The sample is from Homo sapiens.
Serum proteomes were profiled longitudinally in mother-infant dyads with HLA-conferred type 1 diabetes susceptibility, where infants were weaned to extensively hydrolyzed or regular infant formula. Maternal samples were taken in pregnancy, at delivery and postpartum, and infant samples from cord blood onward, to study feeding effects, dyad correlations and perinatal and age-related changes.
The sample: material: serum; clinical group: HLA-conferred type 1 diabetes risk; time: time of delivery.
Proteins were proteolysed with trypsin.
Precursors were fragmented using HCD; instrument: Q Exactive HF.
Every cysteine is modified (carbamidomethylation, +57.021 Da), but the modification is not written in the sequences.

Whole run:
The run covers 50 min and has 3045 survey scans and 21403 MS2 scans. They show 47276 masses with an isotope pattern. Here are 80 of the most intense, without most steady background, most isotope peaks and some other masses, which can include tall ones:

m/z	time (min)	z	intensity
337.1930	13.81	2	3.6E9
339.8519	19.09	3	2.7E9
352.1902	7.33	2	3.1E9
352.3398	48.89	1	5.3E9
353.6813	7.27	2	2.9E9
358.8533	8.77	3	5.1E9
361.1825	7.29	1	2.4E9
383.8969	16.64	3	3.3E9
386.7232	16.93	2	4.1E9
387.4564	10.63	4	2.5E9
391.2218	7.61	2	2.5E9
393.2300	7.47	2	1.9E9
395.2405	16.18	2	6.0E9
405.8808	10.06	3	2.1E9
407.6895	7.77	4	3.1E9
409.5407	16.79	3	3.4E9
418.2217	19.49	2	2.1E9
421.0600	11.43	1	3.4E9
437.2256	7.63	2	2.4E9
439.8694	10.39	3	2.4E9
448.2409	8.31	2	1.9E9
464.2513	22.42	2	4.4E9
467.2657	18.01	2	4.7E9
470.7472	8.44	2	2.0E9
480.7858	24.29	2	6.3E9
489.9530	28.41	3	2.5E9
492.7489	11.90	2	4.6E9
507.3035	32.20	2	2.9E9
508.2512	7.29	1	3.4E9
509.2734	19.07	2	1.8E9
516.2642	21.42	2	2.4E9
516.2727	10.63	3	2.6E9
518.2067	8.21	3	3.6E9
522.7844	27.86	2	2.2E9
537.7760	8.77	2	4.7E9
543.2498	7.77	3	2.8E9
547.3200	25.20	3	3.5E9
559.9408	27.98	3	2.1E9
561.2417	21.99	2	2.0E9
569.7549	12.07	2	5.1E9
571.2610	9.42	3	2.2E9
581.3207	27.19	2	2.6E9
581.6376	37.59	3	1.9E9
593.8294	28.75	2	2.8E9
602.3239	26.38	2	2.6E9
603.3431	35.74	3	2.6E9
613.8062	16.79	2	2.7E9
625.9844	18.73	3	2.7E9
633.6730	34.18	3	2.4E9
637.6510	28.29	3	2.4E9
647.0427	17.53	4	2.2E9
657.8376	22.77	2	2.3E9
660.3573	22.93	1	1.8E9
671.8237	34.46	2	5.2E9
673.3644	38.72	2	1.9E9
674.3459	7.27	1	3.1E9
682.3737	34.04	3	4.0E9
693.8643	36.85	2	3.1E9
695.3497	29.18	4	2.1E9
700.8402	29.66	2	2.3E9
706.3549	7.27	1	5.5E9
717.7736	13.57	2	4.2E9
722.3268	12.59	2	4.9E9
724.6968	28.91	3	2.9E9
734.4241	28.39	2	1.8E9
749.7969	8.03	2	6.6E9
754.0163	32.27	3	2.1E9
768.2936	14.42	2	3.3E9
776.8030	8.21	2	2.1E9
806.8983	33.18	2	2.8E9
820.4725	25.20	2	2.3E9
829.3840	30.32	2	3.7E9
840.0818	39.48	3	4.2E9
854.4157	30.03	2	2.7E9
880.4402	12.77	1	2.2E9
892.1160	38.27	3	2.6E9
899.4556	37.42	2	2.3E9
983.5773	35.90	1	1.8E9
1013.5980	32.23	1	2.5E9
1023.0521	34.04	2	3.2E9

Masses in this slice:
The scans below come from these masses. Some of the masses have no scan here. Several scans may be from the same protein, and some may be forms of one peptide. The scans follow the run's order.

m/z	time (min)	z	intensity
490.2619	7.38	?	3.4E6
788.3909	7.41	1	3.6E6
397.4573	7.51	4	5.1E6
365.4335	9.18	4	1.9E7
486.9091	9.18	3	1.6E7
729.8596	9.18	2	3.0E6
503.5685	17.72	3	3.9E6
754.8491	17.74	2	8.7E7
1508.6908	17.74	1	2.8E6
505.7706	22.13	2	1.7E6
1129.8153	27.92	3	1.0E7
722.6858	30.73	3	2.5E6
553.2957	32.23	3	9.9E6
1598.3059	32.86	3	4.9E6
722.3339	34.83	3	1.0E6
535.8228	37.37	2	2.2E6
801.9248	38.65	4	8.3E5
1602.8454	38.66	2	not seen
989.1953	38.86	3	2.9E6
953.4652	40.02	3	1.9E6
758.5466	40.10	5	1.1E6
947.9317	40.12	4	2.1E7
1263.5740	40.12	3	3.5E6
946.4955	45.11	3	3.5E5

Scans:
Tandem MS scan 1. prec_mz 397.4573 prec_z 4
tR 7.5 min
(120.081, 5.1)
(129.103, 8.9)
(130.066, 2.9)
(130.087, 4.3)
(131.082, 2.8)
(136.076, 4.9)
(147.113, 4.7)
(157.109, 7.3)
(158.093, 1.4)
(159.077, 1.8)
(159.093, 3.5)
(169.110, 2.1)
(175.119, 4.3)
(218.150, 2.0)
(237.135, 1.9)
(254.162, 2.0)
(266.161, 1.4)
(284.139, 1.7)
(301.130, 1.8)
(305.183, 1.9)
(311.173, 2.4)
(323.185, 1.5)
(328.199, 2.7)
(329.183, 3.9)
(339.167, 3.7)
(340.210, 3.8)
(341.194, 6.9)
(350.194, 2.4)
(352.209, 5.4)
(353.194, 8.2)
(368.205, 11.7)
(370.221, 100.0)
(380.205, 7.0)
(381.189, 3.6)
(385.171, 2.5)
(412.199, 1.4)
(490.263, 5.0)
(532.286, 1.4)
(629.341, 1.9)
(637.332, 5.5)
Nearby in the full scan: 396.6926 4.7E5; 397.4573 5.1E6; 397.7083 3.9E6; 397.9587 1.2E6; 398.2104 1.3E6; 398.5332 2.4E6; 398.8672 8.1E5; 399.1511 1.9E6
Possible identities:
  KGTDYHKQPWQAK | 90%
Source protein: Complement factor B (CFB, P00751)
Assignments: 129.103 -> y1-H2O, 130.087 -> y1-NH3, 136.076 -> Imm-Y, 147.113 -> y1, 159.093 -> Imm-W, 218.150 -> y2, 328.199 -> y3-H2O, 329.183 -> y3-NH3, 385.171 -> b4-NH3, 532.286 -> y4, 629.341 -> y5

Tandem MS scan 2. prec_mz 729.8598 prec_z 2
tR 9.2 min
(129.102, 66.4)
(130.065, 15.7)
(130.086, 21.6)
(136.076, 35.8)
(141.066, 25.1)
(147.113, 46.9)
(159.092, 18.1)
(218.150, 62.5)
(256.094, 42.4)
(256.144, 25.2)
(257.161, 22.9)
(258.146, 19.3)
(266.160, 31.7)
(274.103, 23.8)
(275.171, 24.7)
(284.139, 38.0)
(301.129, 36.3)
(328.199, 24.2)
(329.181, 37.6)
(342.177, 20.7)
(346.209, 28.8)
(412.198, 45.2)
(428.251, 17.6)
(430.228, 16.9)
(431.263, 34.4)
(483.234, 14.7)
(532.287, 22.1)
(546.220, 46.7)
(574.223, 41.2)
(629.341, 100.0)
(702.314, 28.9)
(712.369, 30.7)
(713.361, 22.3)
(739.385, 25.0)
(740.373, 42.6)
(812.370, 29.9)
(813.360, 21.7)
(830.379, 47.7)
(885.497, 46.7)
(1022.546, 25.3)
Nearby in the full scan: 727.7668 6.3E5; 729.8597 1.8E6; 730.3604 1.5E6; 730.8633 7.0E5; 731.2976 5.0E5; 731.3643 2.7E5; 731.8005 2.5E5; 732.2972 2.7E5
Against scan 1, this peptide measures about 128.10 Da lighter. Shared peaks include that scan's y1, y2, y4 and y5.
Possible identities:
  GTDYHKQPWQAK | 99%
Source protein: Complement factor B (CFB, P00751)
Assignments: 129.102 -> y1-H2O, 130.086 -> y1-NH3, 136.076 -> Imm-Y, 141.066 -> b2-H2O, 147.113 -> y1, 159.092 -> Imm-W, 218.150 -> y2, 256.094 -> b3-H2O, 256.144 -> internal PW-CO, 257.161 -> internal KQ, 266.160 -> internal HK, 274.103 -> b3, 284.139 -> internal PW, 301.129 -> internal YH, 328.199 -> y3-H2O, 329.181 -> y3-NH3, 346.209 -> y3, 412.198 -> internal QPW, 483.234 -> internal PWQA, 532.287 -> y4, 574.223 -> b5, 629.341 -> y5, 702.314 -> b6, 740.373 -> y6-NH3, 812.370 -> b7-H2O, 813.360 -> b7-NH3, 830.379 -> b7, 885.497 -> y7, 1022.546 -> y8

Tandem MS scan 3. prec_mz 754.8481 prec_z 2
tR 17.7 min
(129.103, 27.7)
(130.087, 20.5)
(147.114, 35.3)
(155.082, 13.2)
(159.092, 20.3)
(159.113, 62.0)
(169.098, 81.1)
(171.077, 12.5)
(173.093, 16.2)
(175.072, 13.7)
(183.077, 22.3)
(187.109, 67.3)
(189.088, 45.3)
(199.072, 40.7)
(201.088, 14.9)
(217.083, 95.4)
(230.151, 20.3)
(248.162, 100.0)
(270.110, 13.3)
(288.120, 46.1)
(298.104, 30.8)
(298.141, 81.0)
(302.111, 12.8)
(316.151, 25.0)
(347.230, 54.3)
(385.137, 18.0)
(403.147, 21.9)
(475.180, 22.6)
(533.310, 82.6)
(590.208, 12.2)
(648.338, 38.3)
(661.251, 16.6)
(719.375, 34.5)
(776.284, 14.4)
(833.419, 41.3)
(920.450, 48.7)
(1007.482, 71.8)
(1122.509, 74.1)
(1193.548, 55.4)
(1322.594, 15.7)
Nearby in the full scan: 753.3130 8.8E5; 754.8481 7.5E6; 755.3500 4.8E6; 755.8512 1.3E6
Possible identities:
  VSEADSSNADWVTK | 99%
Source protein: Complement factor B (CFB, P00751)
Assignments: 129.103 -> y1-H2O, 130.087 -> y1-NH3, 147.114 -> y1, 159.092 -> Imm-W, 159.113 -> a2, 169.098 -> b2-H2O, 173.093 -> internal EA-CO, 175.072 -> internal SS, 183.077 -> internal EA-H2O, 187.109 -> b2, 189.088 -> internal SE-CO, 199.072 -> internal SE-H2O, 201.088 -> internal EA, 217.083 -> internal SE, 230.151 -> y2-H2O, 248.162 -> y2, 270.110 -> internal SEA-H2O, 288.120 -> internal SEA, 298.141 -> b3-H2O, 316.151 -> b3, 347.230 -> y3, 403.147 -> internal SEAD, 533.310 -> y4, 648.338 -> y5, 719.375 -> y6, 833.419 -> y7, 920.450 -> y8, 1007.482 -> y9, 1122.509 -> y10, 1193.548 -> y11, 1322.594 -> y12

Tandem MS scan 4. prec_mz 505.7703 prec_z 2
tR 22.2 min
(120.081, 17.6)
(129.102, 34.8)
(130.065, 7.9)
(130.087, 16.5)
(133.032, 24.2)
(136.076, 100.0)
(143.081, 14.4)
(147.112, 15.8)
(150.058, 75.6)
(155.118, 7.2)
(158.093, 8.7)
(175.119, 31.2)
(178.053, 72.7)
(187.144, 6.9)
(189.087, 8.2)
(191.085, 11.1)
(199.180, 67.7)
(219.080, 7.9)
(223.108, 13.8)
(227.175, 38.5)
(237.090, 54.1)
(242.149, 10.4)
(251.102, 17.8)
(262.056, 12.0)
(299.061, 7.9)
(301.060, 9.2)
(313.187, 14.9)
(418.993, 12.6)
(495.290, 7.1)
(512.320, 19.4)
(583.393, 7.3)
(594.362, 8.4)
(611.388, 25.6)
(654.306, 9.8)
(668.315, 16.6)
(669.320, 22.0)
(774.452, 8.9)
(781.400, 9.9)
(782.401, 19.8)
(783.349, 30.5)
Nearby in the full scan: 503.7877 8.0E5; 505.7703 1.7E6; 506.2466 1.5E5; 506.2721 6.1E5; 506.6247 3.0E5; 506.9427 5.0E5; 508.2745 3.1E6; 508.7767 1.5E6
Possible identities:
  KALQAVYSM | 99%
Source protein: Complement factor B (CFB, P00751)
Assignments: 136.076 -> Imm-Y, 150.058 -> y1, 219.080 -> y2-H2O, 237.090 -> y2, 313.187 -> internal ALQ, 495.290 -> b5-NH3, 512.320 -> b5, 583.393 -> a6, 594.362 -> b6-NH3, 611.388 -> b6, 774.452 -> b7

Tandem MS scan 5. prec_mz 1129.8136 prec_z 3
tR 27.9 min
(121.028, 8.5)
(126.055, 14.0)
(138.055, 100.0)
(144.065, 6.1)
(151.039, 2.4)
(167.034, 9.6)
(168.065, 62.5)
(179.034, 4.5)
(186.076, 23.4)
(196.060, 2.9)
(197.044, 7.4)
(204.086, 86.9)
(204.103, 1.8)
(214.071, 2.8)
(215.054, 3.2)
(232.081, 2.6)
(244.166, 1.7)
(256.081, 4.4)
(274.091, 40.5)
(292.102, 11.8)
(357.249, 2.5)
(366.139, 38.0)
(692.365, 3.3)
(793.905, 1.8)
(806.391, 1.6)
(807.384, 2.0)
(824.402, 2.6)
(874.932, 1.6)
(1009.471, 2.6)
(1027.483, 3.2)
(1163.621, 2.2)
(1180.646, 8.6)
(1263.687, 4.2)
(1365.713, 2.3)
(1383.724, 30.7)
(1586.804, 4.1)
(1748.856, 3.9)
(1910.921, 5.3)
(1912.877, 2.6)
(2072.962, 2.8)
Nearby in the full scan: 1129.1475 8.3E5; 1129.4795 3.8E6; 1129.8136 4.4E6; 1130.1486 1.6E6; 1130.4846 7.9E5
Possible identities: no peptide assigned

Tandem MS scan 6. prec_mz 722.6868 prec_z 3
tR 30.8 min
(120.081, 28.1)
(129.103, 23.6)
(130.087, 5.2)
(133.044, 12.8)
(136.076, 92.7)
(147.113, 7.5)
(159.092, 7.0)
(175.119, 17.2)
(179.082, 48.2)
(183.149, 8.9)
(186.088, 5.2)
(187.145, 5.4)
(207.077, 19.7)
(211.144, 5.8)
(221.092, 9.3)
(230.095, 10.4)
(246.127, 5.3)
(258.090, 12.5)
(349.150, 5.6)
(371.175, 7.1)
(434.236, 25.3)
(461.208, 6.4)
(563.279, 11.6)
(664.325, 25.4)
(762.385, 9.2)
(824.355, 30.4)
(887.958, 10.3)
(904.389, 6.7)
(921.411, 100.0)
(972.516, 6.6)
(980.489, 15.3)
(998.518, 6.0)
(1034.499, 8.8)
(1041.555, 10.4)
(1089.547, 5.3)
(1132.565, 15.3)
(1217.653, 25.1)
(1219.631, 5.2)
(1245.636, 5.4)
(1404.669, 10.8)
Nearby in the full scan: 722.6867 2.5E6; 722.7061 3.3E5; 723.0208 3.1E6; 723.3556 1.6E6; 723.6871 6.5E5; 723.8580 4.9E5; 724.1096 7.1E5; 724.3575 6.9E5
Possible identities:
  [Carbamyl]-YGQTIRPICLPCTEGTTR | 80%
  something unlisted | 20%
Source protein: Complement factor B (CFB, P00751), if the peptide is right
Assignments: 133.044 -> Imm-C(cam), 136.076 -> Imm-Y, 175.119 -> y1, 179.082 -> a1, 183.149 -> internal PI-CO, 186.088 -> internal GQ, 207.077 -> b1, 211.144 -> internal PI, 230.095 -> internal PC-CO, 258.090 -> internal PC, 371.175 -> internal PIC, 434.236 -> y4, 461.208 -> y8^2, 563.279 -> y5, 664.325 -> y6, 762.385 -> b6, 824.355 -> y7, 887.958 -> y15^2, 904.389 -> y8-NH3, 921.411 -> y8, 972.516 -> b8, 980.489 -> y17^2, 1034.499 -> y9, 1132.565 -> b9, 1217.653 -> a10, 1245.636 -> b10, 1404.669 -> y12

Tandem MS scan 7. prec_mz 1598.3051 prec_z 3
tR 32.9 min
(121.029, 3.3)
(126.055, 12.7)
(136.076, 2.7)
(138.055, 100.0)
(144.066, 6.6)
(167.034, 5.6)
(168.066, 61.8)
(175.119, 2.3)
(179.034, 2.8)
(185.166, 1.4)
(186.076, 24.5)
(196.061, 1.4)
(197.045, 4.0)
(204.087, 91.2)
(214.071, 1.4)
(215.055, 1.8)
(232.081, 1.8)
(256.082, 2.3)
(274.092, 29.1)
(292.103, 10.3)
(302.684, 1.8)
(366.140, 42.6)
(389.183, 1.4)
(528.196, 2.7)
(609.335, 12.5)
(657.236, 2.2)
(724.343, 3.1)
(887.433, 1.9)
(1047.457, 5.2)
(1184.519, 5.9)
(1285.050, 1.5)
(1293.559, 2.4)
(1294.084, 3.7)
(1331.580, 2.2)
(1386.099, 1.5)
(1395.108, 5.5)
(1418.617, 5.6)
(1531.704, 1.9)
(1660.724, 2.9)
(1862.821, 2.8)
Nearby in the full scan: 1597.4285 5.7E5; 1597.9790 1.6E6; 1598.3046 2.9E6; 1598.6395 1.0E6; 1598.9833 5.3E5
Possible identities:
  SPYYN[Glycan:HexNAc4Hex5NeuAc2]VSDEISFHCYDGYTLR isolated at M+2 | 90%
Source protein: Complement factor B (CFB, P00751)
Assignments: 136.076 -> Imm-Y, 138.055 -> HexNAc fragment, 144.066 -> HexNAc fragment, 168.066 -> HexNAc-2H2O, 175.119 -> y1, 186.076 -> HexNAc-H2O, 204.087 -> HexNAc, 274.092 -> NeuAc-H2O, 292.103 -> NeuAc, 366.140 -> HexHexNAc, 528.196 -> Hex2HexNAc, 609.335 -> y5, 657.236 -> HexHexNAcNeuAc, 724.343 -> b6, 887.433 -> y7, 1047.457 -> y8, 1184.519 -> y9, 1293.559 -> Y0^2, 1331.580 -> y10, 1395.108 -> Y1^2, 1418.617 -> y11, 1531.704 -> y12, 1660.724 -> y13, 1862.821 -> y15

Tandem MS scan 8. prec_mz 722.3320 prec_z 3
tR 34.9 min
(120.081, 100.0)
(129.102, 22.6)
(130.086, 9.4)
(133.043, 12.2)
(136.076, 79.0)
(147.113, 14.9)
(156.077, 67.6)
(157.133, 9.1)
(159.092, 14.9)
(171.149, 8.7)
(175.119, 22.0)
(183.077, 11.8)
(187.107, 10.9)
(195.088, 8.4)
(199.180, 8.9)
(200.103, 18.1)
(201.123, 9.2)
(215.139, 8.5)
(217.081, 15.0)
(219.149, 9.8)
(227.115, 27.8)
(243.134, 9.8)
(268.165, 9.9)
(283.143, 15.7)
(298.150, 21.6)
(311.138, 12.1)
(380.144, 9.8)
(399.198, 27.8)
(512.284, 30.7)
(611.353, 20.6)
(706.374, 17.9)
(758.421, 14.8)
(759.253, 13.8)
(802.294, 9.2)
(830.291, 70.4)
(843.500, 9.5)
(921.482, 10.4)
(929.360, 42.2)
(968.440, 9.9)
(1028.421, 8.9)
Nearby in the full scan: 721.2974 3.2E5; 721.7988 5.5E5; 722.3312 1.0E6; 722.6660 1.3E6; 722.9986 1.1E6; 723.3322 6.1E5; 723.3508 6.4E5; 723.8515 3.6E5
Possible identities:
  GHESCMGAVVSEYFVLTAAH | 99%
Source protein: Complement factor B (CFB, P00751)
Assignments: 120.081 -> Imm-F, 133.043 -> Imm-C(cam), 136.076 -> Imm-Y, 156.077 -> y1, 187.107 -> internal VS, 195.088 -> b2, 200.103 -> y4^2, 215.139 -> internal LT, 217.081 -> internal ES, 227.115 -> y2, 283.143 -> internal YF-CO, 298.150 -> y3, 311.138 -> internal YF, 380.144 -> internal SEY, 399.198 -> y4, 512.284 -> y5, 611.353 -> y6, 758.421 -> y7, 759.253 -> b7, 802.294 -> a8, 830.291 -> b8, 921.482 -> y8, 929.360 -> b9, 1028.421 -> b10

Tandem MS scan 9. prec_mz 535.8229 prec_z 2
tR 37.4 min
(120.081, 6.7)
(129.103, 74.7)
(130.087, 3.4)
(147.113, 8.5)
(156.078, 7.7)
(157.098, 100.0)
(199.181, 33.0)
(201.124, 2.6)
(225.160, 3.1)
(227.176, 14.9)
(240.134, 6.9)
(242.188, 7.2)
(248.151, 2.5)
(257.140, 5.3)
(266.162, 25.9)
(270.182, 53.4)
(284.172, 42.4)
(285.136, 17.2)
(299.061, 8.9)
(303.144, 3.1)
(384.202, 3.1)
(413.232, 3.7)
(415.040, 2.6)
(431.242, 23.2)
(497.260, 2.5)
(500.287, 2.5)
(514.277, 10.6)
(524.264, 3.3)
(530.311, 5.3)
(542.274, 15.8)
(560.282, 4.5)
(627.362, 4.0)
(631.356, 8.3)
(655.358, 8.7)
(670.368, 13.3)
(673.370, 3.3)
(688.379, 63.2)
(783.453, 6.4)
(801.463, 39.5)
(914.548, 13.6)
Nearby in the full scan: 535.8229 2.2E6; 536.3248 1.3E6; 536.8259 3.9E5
Possible identities:
  [Carbamyl]-LLIGTVFHK | 70%
  [Carbamyl]-ILIGTVFHK | 15%
Source protein: Serum paraoxonase/arylesterase 1 (PON1, P27169) (or a close relative)
Assignments under the best match: 120.081 -> Imm-F, 129.103 -> a1, 130.087 -> y1-NH3, 147.113 -> y1, 157.098 -> b1, 199.181 -> internal LI-CO, 201.124 -> internal TV, 227.176 -> internal LI, 242.188 -> a2, 257.140 -> internal FH-CO, 266.162 -> y2-H2O, 270.182 -> b2, 284.172 -> y2, 285.136 -> internal FH, 384.202 -> internal VFH, 413.232 -> y3-H2O, 431.242 -> y3, 530.311 -> y4, 631.356 -> y5, 670.368 -> y6-H2O, 688.379 -> y6, 783.453 -> y7-H2O, 801.463 -> y7, 914.548 -> y8

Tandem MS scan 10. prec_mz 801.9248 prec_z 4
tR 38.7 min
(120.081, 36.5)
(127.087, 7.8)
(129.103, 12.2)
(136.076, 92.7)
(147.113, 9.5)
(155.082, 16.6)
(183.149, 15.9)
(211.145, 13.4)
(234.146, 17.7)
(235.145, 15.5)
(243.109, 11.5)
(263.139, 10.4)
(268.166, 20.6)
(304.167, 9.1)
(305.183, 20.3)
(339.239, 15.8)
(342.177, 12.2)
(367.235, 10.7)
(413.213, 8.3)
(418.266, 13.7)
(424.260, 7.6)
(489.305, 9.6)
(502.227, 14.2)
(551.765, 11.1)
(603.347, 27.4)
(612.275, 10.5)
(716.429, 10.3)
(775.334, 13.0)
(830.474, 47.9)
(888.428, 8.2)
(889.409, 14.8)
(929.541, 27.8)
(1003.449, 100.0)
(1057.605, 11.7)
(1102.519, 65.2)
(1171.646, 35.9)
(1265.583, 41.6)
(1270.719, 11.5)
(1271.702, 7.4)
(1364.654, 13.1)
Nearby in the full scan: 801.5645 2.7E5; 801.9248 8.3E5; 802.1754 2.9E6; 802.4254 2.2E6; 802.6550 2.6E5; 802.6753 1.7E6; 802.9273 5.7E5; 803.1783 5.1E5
Possible identities:
  NPREDYLDVYVFGVGPLVNQVNINALASK | 99%
Source protein: Complement factor B (CFB, P00751)
Assignments: 120.081 -> Imm-F, 127.087 -> internal GP-CO, 129.103 -> y1-H2O, 136.076 -> Imm-Y, 147.113 -> y1, 155.082 -> internal GP, 183.149 -> internal PL-CO, 211.145 -> internal PL, 234.146 -> y2, 235.145 -> internal VY-CO, 243.109 -> internal NQ, 263.139 -> internal VY, 268.166 -> internal GPL, 304.167 -> internal VFG, 305.183 -> y3, 342.177 -> internal VNQ, 367.235 -> internal VGPL, 413.213 -> internal NINA, 418.266 -> y4, 424.260 -> internal PLVN, 489.305 -> y5, 502.227 -> b8^2, 551.765 -> b9^2, 603.347 -> y6, 612.275 -> b5, 716.429 -> y7, 775.334 -> b6, 830.474 -> y8, 888.428 -> b7, 929.541 -> y9, 1003.449 -> b8, 1057.605 -> y10, 1102.519 -> b9, 1171.646 -> y11, 1265.583 -> b10, 1270.719 -> y12, 1364.654 -> b11

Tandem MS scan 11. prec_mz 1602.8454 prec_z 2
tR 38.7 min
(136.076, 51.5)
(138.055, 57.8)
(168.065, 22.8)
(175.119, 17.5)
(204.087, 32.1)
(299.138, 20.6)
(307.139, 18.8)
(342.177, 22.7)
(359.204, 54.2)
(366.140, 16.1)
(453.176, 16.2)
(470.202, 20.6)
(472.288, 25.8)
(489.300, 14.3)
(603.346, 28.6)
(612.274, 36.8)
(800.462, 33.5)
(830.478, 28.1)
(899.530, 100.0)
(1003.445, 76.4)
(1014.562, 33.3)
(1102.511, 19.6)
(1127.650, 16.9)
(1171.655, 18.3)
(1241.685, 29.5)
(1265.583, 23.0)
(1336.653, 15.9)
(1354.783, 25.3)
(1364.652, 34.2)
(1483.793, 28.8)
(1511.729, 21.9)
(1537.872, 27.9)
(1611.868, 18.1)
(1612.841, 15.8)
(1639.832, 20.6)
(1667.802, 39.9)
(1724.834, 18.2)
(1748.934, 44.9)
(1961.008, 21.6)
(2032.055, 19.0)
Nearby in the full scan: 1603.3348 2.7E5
The same neutral mass as scan 10, at another charge and at about the same time. The peaks in common include scan 10's b8, b9, b10, b11, y5, y6, y8 and y11.
Possible identities:
  NPREDYLDVYVFGVGPLVNQVNINALASK | 90%
Source protein: Complement factor B (CFB, P00751)
Assignments: 136.076 -> Imm-Y, 342.177 -> internal VNQ, 489.300 -> y5, 603.346 -> y6, 612.274 -> b5, 830.478 -> y8, 1003.445 -> b8, 1102.511 -> b9, 1171.655 -> y11, 1265.583 -> b10, 1336.653 -> a11, 1364.652 -> b11, 1511.729 -> b12, 1537.872 -> y15, 1667.802 -> b14, 1724.834 -> b15

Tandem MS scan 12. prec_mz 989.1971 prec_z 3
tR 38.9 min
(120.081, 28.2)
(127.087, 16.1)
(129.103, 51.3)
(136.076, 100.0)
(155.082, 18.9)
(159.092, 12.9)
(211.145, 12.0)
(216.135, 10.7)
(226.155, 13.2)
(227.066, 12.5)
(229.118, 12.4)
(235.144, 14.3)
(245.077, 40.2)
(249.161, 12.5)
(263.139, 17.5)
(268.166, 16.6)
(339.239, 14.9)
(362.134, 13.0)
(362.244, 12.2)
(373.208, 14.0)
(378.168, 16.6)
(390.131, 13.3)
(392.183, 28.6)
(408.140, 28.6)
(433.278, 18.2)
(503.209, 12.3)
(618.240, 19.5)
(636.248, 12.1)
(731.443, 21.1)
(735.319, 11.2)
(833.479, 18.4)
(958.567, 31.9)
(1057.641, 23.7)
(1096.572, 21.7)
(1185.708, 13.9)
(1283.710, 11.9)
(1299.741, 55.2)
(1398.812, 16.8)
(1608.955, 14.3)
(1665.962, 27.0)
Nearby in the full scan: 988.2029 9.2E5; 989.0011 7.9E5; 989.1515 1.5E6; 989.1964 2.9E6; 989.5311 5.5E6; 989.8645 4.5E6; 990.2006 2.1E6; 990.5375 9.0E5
Possible identities:
  EDYLDVYVFGVGPLVNQVNINALASKK | 99%
Source protein: Complement factor B (CFB, P00751)
Assignments: 120.081 -> Imm-F, 127.087 -> internal GP-CO, 129.103 -> y1-H2O, 136.076 -> Imm-Y, 155.082 -> internal GP, 211.145 -> internal PL, 216.135 -> internal SK, 227.066 -> b2-H2O, 229.118 -> internal LD, 235.144 -> internal VY-CO, 245.077 -> b2, 263.139 -> internal VY, 268.166 -> internal GPL, 362.244 -> y3, 378.168 -> internal DVY, 390.131 -> b3-H2O, 392.183 -> internal DYL, 408.140 -> b3, 433.278 -> y4, 503.209 -> b4-H2O, 618.240 -> b5-H2O, 636.248 -> b5, 731.443 -> y7, 735.319 -> b6, 833.479 -> y16^2, 958.567 -> y9, 1057.641 -> y10, 1185.708 -> y11, 1299.741 -> y12, 1398.812 -> y13, 1608.955 -> y15, 1665.962 -> y16

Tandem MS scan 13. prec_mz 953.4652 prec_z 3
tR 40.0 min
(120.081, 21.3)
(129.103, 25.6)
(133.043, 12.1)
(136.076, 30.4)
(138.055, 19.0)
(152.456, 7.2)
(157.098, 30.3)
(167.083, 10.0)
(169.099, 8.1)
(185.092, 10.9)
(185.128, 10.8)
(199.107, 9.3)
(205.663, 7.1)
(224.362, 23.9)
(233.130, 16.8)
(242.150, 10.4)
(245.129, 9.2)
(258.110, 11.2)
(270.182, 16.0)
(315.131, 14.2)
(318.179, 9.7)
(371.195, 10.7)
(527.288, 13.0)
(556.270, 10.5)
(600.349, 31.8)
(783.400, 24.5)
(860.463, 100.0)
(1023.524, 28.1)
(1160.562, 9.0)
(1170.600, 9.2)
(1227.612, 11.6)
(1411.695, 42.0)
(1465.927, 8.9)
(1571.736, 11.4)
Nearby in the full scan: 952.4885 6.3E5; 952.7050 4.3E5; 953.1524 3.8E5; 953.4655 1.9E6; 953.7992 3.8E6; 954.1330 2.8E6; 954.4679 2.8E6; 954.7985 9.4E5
Possible identities:
  [Carbamyl]-LLQEGQALEYVCPSGFYPYPVQTR | 40%
  something unlisted | 60%
Source protein: Complement factor B (CFB, P00751), if the peptide is right
Assignments: 120.081 -> Imm-F, 129.103 -> a1, 133.043 -> Imm-C(cam), 136.076 -> Imm-Y, 157.098 -> b1, 167.083 -> internal PS-H2O, 185.092 -> internal PS, 185.128 -> internal AL, 242.150 -> internal LQ, 258.110 -> internal QE, 270.182 -> b2, 315.131 -> internal QEG, 371.195 -> internal LQE, 527.288 -> b4, 600.349 -> y5, 783.400 -> b7, 860.463 -> y7, 1023.524 -> y8, 1170.600 -> y9, 1227.612 -> y10, 1411.695 -> y12, 1571.736 -> y13

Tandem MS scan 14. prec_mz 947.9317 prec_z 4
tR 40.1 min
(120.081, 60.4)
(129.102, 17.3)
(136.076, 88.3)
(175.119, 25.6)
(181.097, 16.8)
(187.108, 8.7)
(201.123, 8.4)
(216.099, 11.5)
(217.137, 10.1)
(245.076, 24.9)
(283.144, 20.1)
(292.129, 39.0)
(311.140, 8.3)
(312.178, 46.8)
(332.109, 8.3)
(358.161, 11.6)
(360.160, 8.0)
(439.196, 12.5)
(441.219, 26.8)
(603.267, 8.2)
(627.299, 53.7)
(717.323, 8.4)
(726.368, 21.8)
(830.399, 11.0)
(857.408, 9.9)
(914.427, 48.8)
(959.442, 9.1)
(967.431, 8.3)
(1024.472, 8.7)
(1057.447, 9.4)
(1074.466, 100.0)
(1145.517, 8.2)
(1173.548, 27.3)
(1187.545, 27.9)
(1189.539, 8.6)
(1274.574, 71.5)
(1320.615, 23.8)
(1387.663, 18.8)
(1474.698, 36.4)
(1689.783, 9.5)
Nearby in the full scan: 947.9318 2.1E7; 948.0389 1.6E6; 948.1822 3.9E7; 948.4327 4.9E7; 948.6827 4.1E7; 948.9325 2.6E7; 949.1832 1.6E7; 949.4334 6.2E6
Possible identities:
  VKDMENLEDVFYQMIDESQSLSLCGMVWEHR | 98%
Source protein: Complement factor B (CFB, P00751)
Assignments: 120.081 -> Imm-F, 136.076 -> Imm-Y, 175.119 -> y1, 201.123 -> internal SL, 216.099 -> internal SQ, 245.076 -> internal ED, 283.144 -> internal FY-CO, 292.129 -> internal YQ, 311.140 -> internal FY, 312.178 -> y2, 332.109 -> internal DES, 358.161 -> internal LED, 360.160 -> internal MID, 439.196 -> internal FYQ, 441.219 -> y3, 627.299 -> y4, 717.323 -> b6, 726.368 -> y5, 830.399 -> b7, 857.408 -> y6, 914.427 -> y7, 959.442 -> b8, 967.431 -> y16^2, 1057.447 -> b9-NH3, 1074.466 -> b9, 1173.548 -> b10, 1187.545 -> y9, 1274.574 -> y10, 1320.615 -> b11, 1387.663 -> y11, 1474.698 -> y12, 1689.783 -> y14

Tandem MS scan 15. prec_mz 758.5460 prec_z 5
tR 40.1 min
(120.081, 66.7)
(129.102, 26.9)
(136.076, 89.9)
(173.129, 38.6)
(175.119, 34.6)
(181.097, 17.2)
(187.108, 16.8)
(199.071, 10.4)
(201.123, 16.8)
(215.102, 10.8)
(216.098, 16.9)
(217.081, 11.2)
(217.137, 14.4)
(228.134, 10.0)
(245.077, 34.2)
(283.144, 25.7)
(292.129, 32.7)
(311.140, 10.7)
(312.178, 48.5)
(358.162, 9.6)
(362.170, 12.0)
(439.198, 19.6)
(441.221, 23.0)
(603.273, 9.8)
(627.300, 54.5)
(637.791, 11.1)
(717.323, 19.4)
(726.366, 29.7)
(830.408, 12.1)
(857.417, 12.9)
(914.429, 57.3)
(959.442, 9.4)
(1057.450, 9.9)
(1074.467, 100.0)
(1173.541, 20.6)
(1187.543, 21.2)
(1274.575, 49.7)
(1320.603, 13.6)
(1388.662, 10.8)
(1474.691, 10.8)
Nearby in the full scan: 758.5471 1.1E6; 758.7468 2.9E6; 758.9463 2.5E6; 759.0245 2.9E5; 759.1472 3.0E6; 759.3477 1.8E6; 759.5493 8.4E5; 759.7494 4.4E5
The same neutral mass as scan 14, at another charge and at about the same time. The peaks in common include that scan's y3, y4, y5, y6, y7, y9, y10 and y12.
Possible identities:
  VKDMENLEDVFYQMIDESQSLSLCGMVWEHR | 98%
Source protein: Complement factor B (CFB, P00751)
Assignments: 120.081 -> Imm-F, 136.076 -> Imm-Y, 173.129 -> internal SL-CO, 175.119 -> y1, 187.108 -> internal DV-CO, 199.071 -> internal ES-H2O, 201.123 -> internal SL, 215.102 -> internal DV, 216.098 -> internal SQ, 217.081 -> internal ES, 228.134 -> internal NL, 245.077 -> internal ED, 283.144 -> internal FY-CO, 292.129 -> internal YQ, 311.140 -> internal FY, 312.178 -> y2, 358.162 -> internal LED, 362.170 -> internal DVF, 439.198 -> internal FYQ, 441.221 -> y3, 603.273 -> b5, 627.300 -> y4, 637.791 -> y10^2, 717.323 -> b6, 726.366 -> y5, 830.408 -> b7, 857.417 -> y6, 914.429 -> y7, 959.442 -> b8, 1057.450 -> b9-NH3, 1074.467 -> b9, 1173.541 -> b10, 1187.543 -> y9, 1274.575 -> y10, 1320.603 -> b11, 1474.691 -> y12

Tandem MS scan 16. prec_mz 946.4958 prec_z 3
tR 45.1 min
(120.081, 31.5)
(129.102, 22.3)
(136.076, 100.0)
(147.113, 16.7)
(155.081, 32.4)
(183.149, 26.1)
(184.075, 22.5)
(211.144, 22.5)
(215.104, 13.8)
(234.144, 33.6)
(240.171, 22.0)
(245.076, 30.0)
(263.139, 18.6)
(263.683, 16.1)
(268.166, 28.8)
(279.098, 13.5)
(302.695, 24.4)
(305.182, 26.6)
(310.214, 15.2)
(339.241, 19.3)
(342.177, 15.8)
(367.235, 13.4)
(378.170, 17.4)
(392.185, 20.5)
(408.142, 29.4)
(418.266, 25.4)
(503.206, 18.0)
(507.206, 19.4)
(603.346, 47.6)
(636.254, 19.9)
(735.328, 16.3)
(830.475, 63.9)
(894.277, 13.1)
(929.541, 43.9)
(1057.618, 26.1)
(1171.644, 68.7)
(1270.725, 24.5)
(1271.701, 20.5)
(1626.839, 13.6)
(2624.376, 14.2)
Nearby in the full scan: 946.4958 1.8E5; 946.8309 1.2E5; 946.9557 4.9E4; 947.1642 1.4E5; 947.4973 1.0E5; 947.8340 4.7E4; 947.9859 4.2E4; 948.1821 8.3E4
Against scan 12, the neutral mass is about 128.10 Da lighter. Shared peaks include that scan's b2, b3, b5 and b6. Moved by the same mass: that scan's y3 to 234.144 (y2 here), y4 to 305.182 (y3 here), y7 to 603.346 (y6 here), y9 to 830.475 (y8 here), y10 to 929.541 (y9 here).
Possible identities:
  EDYLDVYVFGVGPLVNQVNINALASK | 99%
Source protein: Complement factor B (CFB, P00751)
Assignments: 120.081 -> Imm-F, 129.102 -> y1-H2O, 136.076 -> Imm-Y, 147.113 -> y1, 155.081 -> internal GP, 183.149 -> internal PL-CO, 211.144 -> internal PL, 215.104 -> internal DV, 234.144 -> y2, 245.076 -> b2, 263.139 -> internal VY, 268.166 -> internal GPL, 279.098 -> internal DY, 305.182 -> y3, 310.214 -> internal PLV, 342.177 -> internal VNQ, 367.235 -> internal VGPL, 378.170 -> internal DVY, 392.185 -> internal DYL, 408.142 -> b3, 418.266 -> y4, 503.206 -> b4-H2O, 507.206 -> internal DYLD, 603.346 -> y6, 636.254 -> b5, 735.328 -> b6, 830.475 -> y8, 929.541 -> y9, 1057.618 -> y10, 1171.644 -> y11, 1270.725 -> y12

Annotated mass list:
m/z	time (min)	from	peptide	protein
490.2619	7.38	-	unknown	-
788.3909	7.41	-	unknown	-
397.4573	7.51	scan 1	KGTDYHKQPWQAK	CFB
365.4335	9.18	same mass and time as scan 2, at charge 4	GTDYHKQPWQAK	CFB
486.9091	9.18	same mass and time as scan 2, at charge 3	GTDYHKQPWQAK	CFB
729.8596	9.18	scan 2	GTDYHKQPWQAK	CFB
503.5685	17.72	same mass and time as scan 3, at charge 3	VSEADSSNADWVTK	CFB
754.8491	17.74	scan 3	VSEADSSNADWVTK	CFB
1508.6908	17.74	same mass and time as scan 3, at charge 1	VSEADSSNADWVTK	CFB
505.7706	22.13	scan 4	KALQAVYSM	CFB
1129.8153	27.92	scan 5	unknown	-
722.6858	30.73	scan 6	[Carbamyl]-YGQTIRPICLPCTEGTTR (uncertain)	CFB, if the peptide is right
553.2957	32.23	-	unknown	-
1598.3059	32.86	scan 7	SPYYN[Glycan:HexNAc4Hex5NeuAc2]VSDEISFHCYDGYTLR isolated at M+2	CFB
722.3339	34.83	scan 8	GHESCMGAVVSEYFVLTAAH	CFB
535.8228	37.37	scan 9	[Carbamyl]-LLIGTVFHK (I or L uncertain)	PON1 (or a close relative)
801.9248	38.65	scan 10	NPREDYLDVYVFGVGPLVNQVNINALASK	CFB
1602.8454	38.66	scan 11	NPREDYLDVYVFGVGPLVNQVNINALASK	CFB
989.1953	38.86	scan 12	EDYLDVYVFGVGPLVNQVNINALASKK	CFB
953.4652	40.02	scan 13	[Carbamyl]-LLQEGQALEYVCPSGFYPYPVQTR (only a guess)	CFB, if the peptide is right
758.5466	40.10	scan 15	VKDMENLEDVFYQMIDESQSLSLCGMVWEHR	CFB
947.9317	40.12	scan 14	VKDMENLEDVFYQMIDESQSLSLCGMVWEHR	CFB
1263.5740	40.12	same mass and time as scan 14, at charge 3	VKDMENLEDVFYQMIDESQSLSLCGMVWEHR	CFB
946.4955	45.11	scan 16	EDYLDVYVFGVGPLVNQVNINALASK	CFB

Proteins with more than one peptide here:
- Scans 1, 2, 3, 4, 7, 8, 10, 11, 12, 14, 15 and 16: 10 peptides of Complement factor B (CFB, P00751). These scans cover residues 118-138, 324-337, 357-365, 417-446, 455-498 and 507-526 of its 764 residues. Scans 6 and 13 may belong here too.